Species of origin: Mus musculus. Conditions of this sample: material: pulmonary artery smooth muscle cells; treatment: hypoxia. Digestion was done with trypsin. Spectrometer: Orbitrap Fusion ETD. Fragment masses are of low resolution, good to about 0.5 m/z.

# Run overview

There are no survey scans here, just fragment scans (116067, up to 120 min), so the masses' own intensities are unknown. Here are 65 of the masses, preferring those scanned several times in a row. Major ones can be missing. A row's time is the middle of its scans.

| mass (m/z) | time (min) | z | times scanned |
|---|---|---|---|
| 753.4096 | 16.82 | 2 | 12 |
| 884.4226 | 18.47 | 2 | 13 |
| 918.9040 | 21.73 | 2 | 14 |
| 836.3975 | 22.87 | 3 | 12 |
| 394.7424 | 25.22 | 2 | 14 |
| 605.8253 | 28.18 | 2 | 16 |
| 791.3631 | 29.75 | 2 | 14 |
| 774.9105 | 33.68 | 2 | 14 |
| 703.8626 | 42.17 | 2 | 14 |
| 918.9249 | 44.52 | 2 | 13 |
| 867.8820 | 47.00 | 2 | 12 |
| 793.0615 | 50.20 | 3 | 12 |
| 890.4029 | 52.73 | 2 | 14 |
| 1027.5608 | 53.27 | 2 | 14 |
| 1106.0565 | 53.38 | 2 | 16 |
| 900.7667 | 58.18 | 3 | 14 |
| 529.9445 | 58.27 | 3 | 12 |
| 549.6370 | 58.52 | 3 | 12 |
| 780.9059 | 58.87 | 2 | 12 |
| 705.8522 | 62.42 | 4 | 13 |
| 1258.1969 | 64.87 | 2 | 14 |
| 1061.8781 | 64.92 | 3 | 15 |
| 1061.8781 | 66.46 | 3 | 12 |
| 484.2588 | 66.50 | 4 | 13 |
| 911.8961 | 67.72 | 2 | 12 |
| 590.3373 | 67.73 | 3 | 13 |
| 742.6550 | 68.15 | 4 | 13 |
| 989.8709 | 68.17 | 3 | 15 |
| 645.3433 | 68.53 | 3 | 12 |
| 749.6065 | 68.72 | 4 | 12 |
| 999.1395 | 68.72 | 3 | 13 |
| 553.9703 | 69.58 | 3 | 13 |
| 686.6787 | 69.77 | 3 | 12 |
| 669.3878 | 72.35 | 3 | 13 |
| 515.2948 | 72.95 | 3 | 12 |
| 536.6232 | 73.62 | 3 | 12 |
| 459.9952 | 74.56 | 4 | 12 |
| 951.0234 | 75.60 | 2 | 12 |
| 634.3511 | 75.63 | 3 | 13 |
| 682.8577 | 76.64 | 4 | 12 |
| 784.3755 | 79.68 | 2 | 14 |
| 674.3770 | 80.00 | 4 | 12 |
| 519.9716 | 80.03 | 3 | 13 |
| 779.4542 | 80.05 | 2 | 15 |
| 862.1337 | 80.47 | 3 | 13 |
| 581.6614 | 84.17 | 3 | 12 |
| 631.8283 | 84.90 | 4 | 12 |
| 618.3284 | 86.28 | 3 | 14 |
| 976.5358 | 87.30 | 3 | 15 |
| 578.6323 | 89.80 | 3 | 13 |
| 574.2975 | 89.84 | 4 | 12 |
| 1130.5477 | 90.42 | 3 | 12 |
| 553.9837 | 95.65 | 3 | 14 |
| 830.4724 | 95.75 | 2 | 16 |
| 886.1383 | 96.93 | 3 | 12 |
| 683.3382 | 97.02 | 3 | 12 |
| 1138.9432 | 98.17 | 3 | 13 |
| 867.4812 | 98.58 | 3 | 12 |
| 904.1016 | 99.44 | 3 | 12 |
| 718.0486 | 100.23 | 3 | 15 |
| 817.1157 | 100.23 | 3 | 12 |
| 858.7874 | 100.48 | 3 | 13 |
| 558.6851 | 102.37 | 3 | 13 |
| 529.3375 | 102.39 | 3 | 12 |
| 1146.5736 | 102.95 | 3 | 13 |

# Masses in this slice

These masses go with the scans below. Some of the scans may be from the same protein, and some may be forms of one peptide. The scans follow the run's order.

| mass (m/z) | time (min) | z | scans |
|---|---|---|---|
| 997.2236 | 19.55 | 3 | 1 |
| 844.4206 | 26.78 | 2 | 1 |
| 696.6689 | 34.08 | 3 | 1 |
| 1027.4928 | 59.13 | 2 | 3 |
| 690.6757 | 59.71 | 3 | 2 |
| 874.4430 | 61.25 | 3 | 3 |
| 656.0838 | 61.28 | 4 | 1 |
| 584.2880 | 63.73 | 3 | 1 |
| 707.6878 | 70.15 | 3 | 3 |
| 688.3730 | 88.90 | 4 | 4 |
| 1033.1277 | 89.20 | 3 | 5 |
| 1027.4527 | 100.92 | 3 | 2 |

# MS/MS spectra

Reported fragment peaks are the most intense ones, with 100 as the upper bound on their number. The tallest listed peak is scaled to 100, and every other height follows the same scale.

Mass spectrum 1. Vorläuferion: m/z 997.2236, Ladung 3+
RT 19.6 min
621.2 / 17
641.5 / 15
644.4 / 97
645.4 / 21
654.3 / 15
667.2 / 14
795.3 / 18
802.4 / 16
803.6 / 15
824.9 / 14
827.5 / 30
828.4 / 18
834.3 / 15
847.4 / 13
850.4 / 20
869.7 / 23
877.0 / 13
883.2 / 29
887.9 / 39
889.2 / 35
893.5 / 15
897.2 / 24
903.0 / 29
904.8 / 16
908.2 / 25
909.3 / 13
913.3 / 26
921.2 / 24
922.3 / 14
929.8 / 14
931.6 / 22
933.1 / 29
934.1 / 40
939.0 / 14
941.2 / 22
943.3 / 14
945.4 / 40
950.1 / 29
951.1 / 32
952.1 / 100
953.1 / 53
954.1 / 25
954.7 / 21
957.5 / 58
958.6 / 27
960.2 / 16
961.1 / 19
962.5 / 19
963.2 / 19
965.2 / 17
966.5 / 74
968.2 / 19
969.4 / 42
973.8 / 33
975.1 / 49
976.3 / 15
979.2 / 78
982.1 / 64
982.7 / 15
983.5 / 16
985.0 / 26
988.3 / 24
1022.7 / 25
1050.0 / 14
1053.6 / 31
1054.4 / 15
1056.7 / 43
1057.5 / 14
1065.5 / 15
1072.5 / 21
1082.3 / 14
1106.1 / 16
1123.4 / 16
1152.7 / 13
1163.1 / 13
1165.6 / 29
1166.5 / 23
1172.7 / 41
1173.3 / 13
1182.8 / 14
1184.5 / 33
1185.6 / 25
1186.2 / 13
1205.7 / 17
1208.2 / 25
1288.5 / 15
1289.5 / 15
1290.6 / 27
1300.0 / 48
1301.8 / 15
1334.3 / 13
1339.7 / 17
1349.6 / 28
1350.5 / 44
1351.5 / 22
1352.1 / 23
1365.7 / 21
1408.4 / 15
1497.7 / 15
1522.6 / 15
First choice: KPVRPHIVEKPTPSGPSGAAHVSGSQIVR with an M+1 precursor, probability 99%
Explained peaks: 1053.6 = y10 | 903.0 = y19(2+) | 1056.7 = b9 | 1184.5 = b10 | 904.8 = b17(2+) | 933.1 = b18(2+) | 1165.6 = b23(2+) | 1301.8 = b26(2+) | 1365.7 = y14 or b12-17 | 1054.4 = y10 isotope | 1185.6 = b10 isotope

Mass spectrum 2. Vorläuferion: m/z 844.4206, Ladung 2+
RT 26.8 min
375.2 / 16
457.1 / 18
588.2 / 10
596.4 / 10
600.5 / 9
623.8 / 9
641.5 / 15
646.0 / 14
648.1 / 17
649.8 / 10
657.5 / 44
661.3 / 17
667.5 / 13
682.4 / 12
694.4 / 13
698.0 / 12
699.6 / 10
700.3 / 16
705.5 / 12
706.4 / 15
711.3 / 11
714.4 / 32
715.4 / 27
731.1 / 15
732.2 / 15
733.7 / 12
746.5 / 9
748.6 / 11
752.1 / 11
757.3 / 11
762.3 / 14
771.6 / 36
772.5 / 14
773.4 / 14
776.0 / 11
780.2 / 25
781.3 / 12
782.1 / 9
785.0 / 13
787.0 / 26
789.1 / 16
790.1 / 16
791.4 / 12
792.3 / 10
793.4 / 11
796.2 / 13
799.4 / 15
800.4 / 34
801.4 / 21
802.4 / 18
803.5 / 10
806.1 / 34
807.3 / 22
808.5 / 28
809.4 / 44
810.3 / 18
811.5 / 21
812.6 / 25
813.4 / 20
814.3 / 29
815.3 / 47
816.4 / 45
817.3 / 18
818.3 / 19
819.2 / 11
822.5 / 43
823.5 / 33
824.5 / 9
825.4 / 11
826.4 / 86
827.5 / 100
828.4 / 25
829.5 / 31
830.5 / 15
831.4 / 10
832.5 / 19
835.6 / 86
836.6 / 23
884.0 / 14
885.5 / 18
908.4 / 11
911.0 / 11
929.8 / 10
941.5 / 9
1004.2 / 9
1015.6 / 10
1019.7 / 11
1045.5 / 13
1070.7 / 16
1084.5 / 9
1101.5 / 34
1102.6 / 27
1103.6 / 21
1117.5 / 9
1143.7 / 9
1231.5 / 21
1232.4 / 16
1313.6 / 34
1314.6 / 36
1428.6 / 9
First choice: FLNPDGSEKKDFYK, probability 99%
Explained peaks: 457.1 = y3 | 700.3 = y5 | 1101.5 = y9 | 1313.6 = y11 | 657.5 = y11(2+) | 714.4 = y12(2+) | 375.2 = b3 | 1231.5 = b11 | 682.4 = y5-18 | 835.6 = parent-18(2+) | 1102.6 = y9 isotope | 1232.4 = b11 isotope

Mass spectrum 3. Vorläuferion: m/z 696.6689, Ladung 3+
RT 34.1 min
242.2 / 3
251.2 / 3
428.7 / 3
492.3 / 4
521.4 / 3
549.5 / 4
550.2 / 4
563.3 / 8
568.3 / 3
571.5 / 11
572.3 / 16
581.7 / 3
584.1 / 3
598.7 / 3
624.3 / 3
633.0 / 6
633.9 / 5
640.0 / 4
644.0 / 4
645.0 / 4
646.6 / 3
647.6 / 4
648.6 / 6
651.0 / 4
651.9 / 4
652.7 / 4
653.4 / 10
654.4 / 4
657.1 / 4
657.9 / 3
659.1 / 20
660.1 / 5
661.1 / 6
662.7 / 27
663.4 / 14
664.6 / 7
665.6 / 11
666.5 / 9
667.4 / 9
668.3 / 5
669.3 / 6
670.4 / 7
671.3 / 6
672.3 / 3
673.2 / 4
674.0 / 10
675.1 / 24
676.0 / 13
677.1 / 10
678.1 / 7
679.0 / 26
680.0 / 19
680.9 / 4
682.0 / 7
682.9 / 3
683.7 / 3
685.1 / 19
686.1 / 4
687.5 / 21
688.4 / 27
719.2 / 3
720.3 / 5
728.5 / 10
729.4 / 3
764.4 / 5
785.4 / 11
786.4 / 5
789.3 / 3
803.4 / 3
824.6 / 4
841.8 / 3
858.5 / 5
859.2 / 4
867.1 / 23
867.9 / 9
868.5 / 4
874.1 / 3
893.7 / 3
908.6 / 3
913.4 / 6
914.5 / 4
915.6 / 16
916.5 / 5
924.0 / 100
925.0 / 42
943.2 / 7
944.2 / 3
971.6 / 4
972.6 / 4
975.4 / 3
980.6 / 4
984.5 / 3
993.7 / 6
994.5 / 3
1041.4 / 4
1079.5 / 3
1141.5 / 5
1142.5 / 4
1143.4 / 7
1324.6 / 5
First choice: LKNYNMPWGAGHNQC(cam)LGK, probability 99%
Explained peaks: 913.4 = y8 | 984.5 = y9 | 1041.4 = y10 | 521.4 = y10(2+) | 1324.6 = y12 | 662.7 = y12(2+) | 728.5 = y13(2+) | 785.4 = y14(2+) | 867.1 = y15(2+) | 924.0 = y16(2+) | 659.1 = y17(3+) | 242.2 = b2 | 764.4 = b6 | 685.1 = b12(2+)

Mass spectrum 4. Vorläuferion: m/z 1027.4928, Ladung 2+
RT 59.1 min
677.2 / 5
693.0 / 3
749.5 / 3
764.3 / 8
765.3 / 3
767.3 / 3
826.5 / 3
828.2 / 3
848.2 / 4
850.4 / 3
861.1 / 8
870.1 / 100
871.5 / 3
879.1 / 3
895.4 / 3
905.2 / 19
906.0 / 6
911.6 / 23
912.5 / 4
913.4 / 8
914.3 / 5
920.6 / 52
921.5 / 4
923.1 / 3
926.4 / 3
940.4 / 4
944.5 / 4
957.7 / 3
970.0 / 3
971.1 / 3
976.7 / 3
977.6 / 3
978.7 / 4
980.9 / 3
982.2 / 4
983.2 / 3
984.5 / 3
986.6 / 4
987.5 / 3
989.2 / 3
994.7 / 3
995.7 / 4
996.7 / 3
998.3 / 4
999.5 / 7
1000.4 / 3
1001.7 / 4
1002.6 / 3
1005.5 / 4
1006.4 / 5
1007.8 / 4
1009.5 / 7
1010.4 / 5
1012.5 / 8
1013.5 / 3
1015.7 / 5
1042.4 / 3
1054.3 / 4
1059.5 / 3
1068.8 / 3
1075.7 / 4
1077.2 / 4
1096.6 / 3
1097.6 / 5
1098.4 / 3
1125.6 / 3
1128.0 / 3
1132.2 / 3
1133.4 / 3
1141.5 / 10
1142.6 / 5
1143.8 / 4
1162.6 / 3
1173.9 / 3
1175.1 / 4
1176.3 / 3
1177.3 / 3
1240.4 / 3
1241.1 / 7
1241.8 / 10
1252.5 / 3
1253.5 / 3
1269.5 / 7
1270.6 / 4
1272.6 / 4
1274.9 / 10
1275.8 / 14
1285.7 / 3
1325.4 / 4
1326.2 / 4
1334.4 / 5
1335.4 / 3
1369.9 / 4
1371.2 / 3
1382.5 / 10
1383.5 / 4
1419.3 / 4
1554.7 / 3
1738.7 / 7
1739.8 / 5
First choice: TLTPSGDLQETFSGMDQVK, probability 99%
Explained peaks: 677.2 = y6 | 764.3 = y7 | 1012.5 = y9 | 1141.5 = y10 | 1269.5 = y11 | 1382.5 = y12 | 1554.7 = y14 | 1738.7 = y16 | 870.1 = y16(2+) | 920.6 = y17(2+) | 913.4 = b9 | 1252.5 = y11-17 | 767.3 = b8-18 | 895.4 = b9-18 | 1272.6 = b12-18 | 911.6 = y17-18(2+) or y8 | 765.3 = y7 isotope | 914.3 = b9 isotope | 1013.5 = y9 isotope | 1142.6 = y10 isotope | 1253.5 = y11-17 isotope | 1270.6 = y11 isotope | 1383.5 = y12 isotope | 1739.8 = y16 isotope

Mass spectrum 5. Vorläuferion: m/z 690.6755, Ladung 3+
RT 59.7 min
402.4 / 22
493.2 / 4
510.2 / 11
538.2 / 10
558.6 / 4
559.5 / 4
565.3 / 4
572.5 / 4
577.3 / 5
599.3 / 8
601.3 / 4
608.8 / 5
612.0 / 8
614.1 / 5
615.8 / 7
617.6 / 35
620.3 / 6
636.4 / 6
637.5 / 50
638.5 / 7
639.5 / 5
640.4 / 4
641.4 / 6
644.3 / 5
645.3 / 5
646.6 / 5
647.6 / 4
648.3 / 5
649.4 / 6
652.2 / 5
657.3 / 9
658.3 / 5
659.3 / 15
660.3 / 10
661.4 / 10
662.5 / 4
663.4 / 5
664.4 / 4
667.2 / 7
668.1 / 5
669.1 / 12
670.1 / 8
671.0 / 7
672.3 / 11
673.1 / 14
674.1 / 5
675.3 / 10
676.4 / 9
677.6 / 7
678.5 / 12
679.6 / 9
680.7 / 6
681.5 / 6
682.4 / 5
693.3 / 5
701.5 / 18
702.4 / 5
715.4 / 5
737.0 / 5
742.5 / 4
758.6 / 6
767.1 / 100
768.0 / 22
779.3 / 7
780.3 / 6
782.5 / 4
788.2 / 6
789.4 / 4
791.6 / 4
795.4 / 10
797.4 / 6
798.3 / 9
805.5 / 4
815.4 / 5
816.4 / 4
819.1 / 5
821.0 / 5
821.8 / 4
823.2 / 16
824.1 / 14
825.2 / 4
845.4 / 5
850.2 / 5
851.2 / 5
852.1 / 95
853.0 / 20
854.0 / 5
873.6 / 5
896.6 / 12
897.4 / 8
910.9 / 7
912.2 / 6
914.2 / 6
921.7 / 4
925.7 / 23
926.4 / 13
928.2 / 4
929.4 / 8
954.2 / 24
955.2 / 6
First choice: YGFGLMQPEEDVPIRYR, probability 99%
Explained peaks: 402.4 = y6(2+) | 637.5 = y10(2+) | 701.5 = y11(2+) | 767.1 = y12(2+) | 852.1 = y14(2+) | 925.7 = y15(2+) | 617.6 = y15(3+) | 954.2 = y16(2+) | 538.2 = b5 | 669.1 = b6 | 797.4 = b7

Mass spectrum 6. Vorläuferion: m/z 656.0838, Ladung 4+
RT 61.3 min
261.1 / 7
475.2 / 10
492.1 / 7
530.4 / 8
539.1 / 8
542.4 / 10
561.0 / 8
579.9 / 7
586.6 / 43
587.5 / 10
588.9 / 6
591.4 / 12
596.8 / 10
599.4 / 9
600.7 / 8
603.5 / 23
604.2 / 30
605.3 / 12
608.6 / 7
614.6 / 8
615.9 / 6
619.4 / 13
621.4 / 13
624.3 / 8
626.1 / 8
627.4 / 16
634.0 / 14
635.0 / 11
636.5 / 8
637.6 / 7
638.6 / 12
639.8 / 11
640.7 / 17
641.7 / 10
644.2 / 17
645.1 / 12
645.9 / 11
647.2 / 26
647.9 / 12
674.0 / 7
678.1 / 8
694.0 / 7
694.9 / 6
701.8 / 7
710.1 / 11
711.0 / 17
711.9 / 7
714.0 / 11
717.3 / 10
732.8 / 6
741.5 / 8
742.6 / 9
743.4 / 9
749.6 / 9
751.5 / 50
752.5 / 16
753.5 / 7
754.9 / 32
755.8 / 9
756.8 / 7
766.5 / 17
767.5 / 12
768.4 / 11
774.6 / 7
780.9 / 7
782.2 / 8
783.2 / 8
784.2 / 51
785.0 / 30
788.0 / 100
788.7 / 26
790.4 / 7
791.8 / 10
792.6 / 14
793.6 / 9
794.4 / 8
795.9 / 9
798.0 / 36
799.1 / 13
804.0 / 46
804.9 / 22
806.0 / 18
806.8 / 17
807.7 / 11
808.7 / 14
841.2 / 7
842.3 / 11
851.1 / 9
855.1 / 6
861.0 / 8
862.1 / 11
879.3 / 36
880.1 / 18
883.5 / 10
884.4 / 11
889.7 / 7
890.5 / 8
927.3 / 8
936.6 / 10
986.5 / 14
First choice: FLPYRDTNLGQPVIQQFEQDGR, probability 99%
Explained peaks: 475.2 = y4 | 604.2 = y5 | 879.3 = y7 | 788.0 = y20(3+) | 261.1 = b2 | 701.8 = b12(2+) | 561.0 = b9(2+) or y9(2+) | 605.3 = y5 isotope | 880.1 = y7 isotope

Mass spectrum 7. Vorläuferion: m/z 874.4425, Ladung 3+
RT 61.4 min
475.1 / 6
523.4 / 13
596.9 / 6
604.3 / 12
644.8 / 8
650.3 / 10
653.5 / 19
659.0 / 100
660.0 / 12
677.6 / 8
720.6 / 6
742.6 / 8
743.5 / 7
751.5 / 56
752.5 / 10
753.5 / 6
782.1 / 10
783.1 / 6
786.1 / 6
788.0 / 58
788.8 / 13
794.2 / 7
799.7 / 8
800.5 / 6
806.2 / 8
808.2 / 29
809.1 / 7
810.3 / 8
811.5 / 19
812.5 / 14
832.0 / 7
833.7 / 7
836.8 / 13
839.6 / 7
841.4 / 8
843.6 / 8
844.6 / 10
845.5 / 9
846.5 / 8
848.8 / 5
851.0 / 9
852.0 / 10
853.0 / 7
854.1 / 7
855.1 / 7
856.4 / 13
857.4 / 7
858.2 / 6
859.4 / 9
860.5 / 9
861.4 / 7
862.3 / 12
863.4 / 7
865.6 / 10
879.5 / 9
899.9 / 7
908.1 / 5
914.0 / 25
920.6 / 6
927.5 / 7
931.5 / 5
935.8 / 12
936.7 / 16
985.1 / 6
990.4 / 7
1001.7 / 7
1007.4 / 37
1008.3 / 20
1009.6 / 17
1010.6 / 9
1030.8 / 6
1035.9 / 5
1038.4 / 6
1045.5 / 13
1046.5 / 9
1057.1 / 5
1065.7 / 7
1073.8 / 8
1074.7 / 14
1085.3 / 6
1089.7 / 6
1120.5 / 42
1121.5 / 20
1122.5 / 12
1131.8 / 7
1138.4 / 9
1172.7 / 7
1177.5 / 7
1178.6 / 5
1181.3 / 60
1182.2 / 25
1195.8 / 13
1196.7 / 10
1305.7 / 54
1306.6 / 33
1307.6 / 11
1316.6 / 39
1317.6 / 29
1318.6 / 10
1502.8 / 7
The same neutral mass as scan 6, in a different charge state and at about the same time. Recurring here: that scan's y4, y5, y7 and y20(3+).
First choice: FLPYRDTNLGQPVIQQFEQDGR, probability 99%
Explained peaks: 475.1 = y4 | 604.3 = y5 | 879.5 = y7 | 1316.6 = y11 | 659.0 = y11(2+) | 1181.3 = y20(2+) | 788.0 = y20(3+) | 1177.5 = b10 | 1305.7 = b11 | 653.5 = b11(2+) | 935.8 = b16(2+) | 1009.6 = b17(2+) | 1138.4 = b19(2+) | 1195.8 = b20(2+) | 862.3 = y7-17 | 751.5 = y13(2+) or b13(2+) | 808.2 = y14(2+) or b14(2+) | 1007.4 = y8 or b8 | 1120.5 = y9 or b9 | 863.4 = y7-17 isotope | 1178.6 = b10 isotope | 1306.6 = b11 isotope | 1317.6 = y11 isotope

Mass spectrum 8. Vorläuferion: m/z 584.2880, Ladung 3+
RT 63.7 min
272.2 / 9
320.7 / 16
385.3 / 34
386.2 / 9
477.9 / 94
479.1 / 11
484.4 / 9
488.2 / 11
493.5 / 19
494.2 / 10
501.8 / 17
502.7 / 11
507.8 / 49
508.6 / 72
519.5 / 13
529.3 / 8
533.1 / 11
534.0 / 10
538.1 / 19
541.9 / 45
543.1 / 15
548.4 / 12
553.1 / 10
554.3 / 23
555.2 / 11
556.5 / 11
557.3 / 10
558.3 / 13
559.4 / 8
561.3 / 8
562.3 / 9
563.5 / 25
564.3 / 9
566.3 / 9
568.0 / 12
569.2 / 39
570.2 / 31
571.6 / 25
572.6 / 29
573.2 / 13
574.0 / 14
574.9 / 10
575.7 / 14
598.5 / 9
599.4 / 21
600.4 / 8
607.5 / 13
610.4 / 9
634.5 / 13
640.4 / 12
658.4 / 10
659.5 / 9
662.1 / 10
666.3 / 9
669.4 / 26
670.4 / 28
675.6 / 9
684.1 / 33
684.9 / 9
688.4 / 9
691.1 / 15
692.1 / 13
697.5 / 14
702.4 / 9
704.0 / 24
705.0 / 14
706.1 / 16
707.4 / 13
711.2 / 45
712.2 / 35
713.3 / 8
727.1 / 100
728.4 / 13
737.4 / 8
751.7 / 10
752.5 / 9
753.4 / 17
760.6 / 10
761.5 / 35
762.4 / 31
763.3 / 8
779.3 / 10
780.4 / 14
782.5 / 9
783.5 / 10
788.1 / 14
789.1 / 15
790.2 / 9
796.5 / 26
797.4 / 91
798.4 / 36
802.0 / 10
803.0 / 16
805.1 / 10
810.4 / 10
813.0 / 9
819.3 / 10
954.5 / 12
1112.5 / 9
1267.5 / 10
Compared with scan 5, the neutral mass is about 319.16 Da lighter. Shared peaks include scan 5's b6 and b7. Moved by the same mass, divided by the ion's charge: that scan's y10(2+) to 477.9 (y8(2+) here), y11(2+) to 541.9 (y9(2+) here), y12(2+) to 607.5 (y10(2+) here).
First choice: YGFGLMQPEEDVPIR, probability 99%
Explained peaks: 385.3 = y3 | 484.4 = y4 | 599.4 = y5 | 728.4 = y6 | 954.5 = y8 | 477.9 = y8(2+) | 541.9 = y9(2+) | 607.5 = y10(2+) | 669.4 = b6 | 797.4 = b7 | 1267.5 = b11 | 634.5 = b11(2+) | 684.1 = b12(2+) | 789.1 = b14(2+) | 386.2 = y3 isotope | 600.4 = y5 isotope | 798.4 = b7 isotope

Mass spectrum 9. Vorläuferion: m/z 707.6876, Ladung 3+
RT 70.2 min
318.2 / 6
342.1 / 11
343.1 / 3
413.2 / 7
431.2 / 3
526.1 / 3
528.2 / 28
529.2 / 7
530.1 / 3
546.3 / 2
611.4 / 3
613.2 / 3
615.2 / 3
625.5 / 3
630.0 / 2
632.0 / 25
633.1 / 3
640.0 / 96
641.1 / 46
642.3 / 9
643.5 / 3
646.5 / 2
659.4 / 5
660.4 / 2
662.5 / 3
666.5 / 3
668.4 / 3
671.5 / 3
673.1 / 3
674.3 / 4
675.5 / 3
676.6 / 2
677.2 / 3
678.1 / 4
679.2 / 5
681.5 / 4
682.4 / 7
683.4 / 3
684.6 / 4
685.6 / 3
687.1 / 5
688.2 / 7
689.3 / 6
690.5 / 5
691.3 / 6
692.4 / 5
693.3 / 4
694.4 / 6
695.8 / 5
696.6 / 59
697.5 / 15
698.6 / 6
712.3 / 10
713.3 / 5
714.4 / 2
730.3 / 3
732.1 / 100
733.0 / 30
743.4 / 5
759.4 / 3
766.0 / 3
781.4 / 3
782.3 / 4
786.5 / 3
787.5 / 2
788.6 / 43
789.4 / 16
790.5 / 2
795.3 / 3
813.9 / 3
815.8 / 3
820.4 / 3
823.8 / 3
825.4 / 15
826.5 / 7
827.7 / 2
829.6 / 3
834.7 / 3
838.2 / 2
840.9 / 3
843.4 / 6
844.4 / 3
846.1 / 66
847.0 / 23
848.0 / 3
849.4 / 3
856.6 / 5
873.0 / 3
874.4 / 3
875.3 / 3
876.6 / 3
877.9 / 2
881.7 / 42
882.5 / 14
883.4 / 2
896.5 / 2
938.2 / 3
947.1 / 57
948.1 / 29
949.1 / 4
First choice: EVMADLALPMADGREFSLR, probability 99%
Explained peaks: 640.0 = y11(2+) | 696.6 = y12(2+) | 732.1 = y13(2+) | 788.6 = y14(2+) | 846.1 = y15(2+) | 881.7 = y16(2+) | 947.1 = y17(2+) | 632.0 = y17(3+) | 431.2 = b4 | 546.3 = b5 | 659.4 = b6 | 730.3 = b7 | 843.4 = b8 | 342.1 = b3-18 | 528.2 = b5-18 | 712.3 = b7-18 | 825.4 = b8-18 | 529.2 = b5-18 isotope | 660.4 = b6 isotope | 713.3 = b7-18 isotope | 826.5 = b8-18 isotope | 844.4 = b8 isotope

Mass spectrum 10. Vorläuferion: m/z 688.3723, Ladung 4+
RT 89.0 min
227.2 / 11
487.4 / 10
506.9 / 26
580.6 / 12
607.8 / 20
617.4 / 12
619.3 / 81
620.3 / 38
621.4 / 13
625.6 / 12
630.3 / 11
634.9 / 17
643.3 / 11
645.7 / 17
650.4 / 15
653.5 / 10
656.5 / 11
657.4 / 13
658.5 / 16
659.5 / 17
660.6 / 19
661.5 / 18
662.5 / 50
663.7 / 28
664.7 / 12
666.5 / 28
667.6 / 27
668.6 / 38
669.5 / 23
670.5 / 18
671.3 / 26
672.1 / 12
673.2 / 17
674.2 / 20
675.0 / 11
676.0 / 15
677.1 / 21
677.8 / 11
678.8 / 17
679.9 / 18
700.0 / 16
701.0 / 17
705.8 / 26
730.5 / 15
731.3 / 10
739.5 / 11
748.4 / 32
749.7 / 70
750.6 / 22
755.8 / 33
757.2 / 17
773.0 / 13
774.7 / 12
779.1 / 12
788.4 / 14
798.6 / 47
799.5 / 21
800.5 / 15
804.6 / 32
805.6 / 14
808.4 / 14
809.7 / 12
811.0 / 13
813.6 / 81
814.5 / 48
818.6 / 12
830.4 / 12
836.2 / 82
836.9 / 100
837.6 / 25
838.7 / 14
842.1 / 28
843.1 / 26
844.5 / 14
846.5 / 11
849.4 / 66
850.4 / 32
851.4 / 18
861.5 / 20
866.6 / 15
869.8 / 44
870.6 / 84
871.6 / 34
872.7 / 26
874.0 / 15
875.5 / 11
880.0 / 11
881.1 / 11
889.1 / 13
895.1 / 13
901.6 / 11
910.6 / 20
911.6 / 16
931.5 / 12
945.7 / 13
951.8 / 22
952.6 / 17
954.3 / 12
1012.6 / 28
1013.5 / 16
First choice: LLLFPFLSPQKDPEIYTEPEVFK, probability 99%
Explained peaks: 619.3 = y5 | 748.4 = y6 | 849.4 = y7 | 1012.6 = y8 | 910.6 = y15(2+) | 954.3 = y16(2+) | 755.8 = y19(3+) | 227.2 = b2 | 487.4 = b4 | 844.5 = b7 | 931.5 = b8 | 813.6 = b14(2+) | 869.8 = b15(2+) | 951.8 = b16(2+) | 804.6 = y20(3+) or b14-18(2+) | 620.3 = y5 isotope | 850.4 = y7 isotope | 1013.5 = y8 isotope

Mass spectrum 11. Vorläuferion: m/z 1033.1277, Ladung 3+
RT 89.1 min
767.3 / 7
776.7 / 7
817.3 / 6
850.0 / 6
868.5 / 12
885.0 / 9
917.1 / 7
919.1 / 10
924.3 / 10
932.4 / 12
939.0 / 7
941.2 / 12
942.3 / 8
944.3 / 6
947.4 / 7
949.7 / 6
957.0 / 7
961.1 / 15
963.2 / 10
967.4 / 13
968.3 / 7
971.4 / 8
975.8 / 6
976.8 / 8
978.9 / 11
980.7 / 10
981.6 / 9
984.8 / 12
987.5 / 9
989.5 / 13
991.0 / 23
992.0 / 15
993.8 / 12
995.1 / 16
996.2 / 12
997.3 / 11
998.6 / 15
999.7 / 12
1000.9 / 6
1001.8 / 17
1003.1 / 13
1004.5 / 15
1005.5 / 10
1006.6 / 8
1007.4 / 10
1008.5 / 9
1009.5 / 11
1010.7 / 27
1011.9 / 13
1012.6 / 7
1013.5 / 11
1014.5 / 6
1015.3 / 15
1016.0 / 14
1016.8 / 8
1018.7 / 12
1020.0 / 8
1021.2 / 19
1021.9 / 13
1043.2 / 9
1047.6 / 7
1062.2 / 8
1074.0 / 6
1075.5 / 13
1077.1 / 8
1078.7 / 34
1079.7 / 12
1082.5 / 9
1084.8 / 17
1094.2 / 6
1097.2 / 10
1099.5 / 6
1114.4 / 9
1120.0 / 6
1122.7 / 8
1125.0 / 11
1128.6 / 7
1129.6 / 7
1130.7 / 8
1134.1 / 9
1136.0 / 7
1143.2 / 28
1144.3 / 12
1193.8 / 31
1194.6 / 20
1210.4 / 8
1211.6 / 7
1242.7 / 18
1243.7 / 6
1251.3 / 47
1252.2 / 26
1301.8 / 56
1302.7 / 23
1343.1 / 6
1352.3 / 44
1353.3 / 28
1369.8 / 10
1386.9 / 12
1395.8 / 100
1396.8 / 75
First choice: C(cam)FSTTDTEC(cam)DLTDEIVKDVTWAYEAK, probability 99%
Explained peaks: 767.3 = y6 | 868.5 = y7 | 967.4 = y8 | 1082.5 = y9 | 941.2 = y16(2+) | 998.6 = y17(2+) | 1078.7 = y18(2+) | 1143.2 = y19(2+) | 1193.8 = y20(2+) | 1251.3 = y21(2+) | 1301.8 = y22(2+) | 1352.3 = y23(2+) | 1395.8 = y24(2+) | 944.3 = b16(2+) | 968.3 = y8 isotope

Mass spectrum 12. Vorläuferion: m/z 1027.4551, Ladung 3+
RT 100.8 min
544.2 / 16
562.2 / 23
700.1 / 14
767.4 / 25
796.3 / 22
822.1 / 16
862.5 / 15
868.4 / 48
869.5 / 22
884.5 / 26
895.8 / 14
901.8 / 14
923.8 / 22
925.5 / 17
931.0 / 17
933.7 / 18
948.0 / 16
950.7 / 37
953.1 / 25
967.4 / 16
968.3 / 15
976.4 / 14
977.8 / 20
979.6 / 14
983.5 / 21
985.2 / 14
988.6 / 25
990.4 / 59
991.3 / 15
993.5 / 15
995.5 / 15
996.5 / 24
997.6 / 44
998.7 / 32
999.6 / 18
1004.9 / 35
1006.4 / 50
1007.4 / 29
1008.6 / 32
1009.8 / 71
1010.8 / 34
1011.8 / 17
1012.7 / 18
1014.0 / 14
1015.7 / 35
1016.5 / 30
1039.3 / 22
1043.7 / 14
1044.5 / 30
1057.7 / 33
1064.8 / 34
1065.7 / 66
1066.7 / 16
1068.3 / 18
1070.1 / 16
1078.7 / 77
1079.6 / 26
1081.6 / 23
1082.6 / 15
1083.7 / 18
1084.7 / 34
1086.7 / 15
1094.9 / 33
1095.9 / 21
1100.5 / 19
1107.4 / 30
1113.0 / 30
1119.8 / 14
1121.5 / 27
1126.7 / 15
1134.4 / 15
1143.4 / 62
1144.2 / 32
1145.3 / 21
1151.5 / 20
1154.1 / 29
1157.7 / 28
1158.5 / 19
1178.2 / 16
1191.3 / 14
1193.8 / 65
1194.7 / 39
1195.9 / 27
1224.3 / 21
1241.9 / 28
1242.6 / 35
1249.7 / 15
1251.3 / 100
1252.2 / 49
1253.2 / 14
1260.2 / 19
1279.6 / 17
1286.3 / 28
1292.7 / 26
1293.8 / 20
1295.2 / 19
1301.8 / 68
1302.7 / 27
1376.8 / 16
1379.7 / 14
First choice: C(pyrocam)FSTTDTEC(cam)DLTDEIVKDVTWAYEAK, probability 35%
Explained peaks: 767.4 = y6 | 868.4 = y7 | 967.4 = y8 | 884.5 = y15(2+) | 1078.7 = y18(2+) | 1143.4 = y19(2+) | 1193.8 = y20(2+) | 1251.3 = y21(2+) | 1301.8 = y22(2+) | 796.3 = b7 | 925.5 = b8 | 1057.7 = b18(2+) | 1107.4 = b19(2+) | 1157.7 = b20(2+) | 1286.3 = b22(2+) | 562.2 = b5-18 | 869.5 = y7 isotope

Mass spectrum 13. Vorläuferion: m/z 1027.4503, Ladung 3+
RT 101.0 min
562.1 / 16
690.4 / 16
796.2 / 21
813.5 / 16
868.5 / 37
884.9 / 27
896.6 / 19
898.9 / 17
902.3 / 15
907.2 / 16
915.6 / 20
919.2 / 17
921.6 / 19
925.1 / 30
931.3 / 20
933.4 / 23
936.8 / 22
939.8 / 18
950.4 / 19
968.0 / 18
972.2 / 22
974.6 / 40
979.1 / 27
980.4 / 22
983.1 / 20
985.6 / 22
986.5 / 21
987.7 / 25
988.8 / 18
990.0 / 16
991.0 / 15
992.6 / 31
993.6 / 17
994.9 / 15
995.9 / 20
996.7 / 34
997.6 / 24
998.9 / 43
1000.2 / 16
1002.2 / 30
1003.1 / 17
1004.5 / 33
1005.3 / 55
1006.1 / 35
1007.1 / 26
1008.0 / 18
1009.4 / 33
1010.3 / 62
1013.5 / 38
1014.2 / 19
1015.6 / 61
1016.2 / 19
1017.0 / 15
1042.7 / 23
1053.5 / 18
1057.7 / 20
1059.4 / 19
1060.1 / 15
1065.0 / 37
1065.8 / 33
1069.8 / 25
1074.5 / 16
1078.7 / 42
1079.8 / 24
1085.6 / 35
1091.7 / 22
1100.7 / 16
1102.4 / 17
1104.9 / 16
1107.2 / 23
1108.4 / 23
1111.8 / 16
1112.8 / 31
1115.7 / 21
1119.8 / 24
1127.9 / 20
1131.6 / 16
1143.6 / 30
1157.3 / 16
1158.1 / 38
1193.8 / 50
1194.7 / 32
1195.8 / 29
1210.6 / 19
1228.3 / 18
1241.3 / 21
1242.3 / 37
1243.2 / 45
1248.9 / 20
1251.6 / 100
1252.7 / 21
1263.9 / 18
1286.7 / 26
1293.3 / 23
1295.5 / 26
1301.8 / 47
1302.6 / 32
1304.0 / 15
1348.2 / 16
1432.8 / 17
First choice: C(pyrocam)FSTTDTEC(cam)DLTDEIVKDVTWAYEAK, probability 35%
Explained peaks: 868.5 = y7 | 1210.6 = y10 | 998.9 = y17(2+) | 1078.7 = y18(2+) | 1193.8 = y20(2+) | 1301.8 = y22(2+) | 1000.2 = b17(2+) | 1057.7 = b18(2+) | 1107.2 = b19(2+) | 1295.5 = b11-18 | 796.2 = b7 or y20(3+)

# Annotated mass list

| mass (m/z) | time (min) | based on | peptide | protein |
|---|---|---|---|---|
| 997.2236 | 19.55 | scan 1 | KPVRPHIVEKPTPSGPSGAAHVSGSQIVR with an M+1 precursor | Pitrm1 |
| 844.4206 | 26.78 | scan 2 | FLNPDGSEKKDFYK | Ptgis |
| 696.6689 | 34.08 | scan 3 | LKNYNMPWGAGHNQC(cam)LGK | Ptgis |
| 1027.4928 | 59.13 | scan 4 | TLTPSGDLQETFSGMDQVK | Pitrm1 |
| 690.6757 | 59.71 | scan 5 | YGFGLMQPEEDVPIRYR | Ptgis |
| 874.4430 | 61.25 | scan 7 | FLPYRDTNLGQPVIQQFEQDGR | F3 |
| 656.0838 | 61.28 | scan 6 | FLPYRDTNLGQPVIQQFEQDGR | F3 |
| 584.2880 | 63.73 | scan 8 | YGFGLMQPEEDVPIR | Ptgis |
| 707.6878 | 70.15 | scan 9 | EVMADLALPMADGREFSLR | Ptgis |
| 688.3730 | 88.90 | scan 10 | LLLFPFLSPQKDPEIYTEPEVFK | Ptgis |
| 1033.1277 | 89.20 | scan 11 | C(cam)FSTTDTEC(cam)DLTDEIVKDVTWAYEAK | F3 |
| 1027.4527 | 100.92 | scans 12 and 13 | C(pyrocam)FSTTDTEC(cam)DLTDEIVKDVTWAYEAK (only a guess) | F3, if the peptide is right |

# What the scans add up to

- Scans 1 and 4: 2 peptides of Presequence protease, mitochondrial (Pitrm1, Q8K411). These scans cover residues 729-747 and 811-839 of its 1036 residues.
- Scans 2, 3, 5, 8, 9 and 10: 6 peptides of Prostacyclin synthase (Ptgis, O35074). These scans cover residues 361-379, 384-406, 410-423, 428-445 and 482-498 of its 501 residues.
- Scans 6, 7 and 11: 2 peptides of Tissue factor (F3, P20352). These scans cover residues 75-100 and 132-153 of its 294 residues. Scans 12 and 13 may belong here too.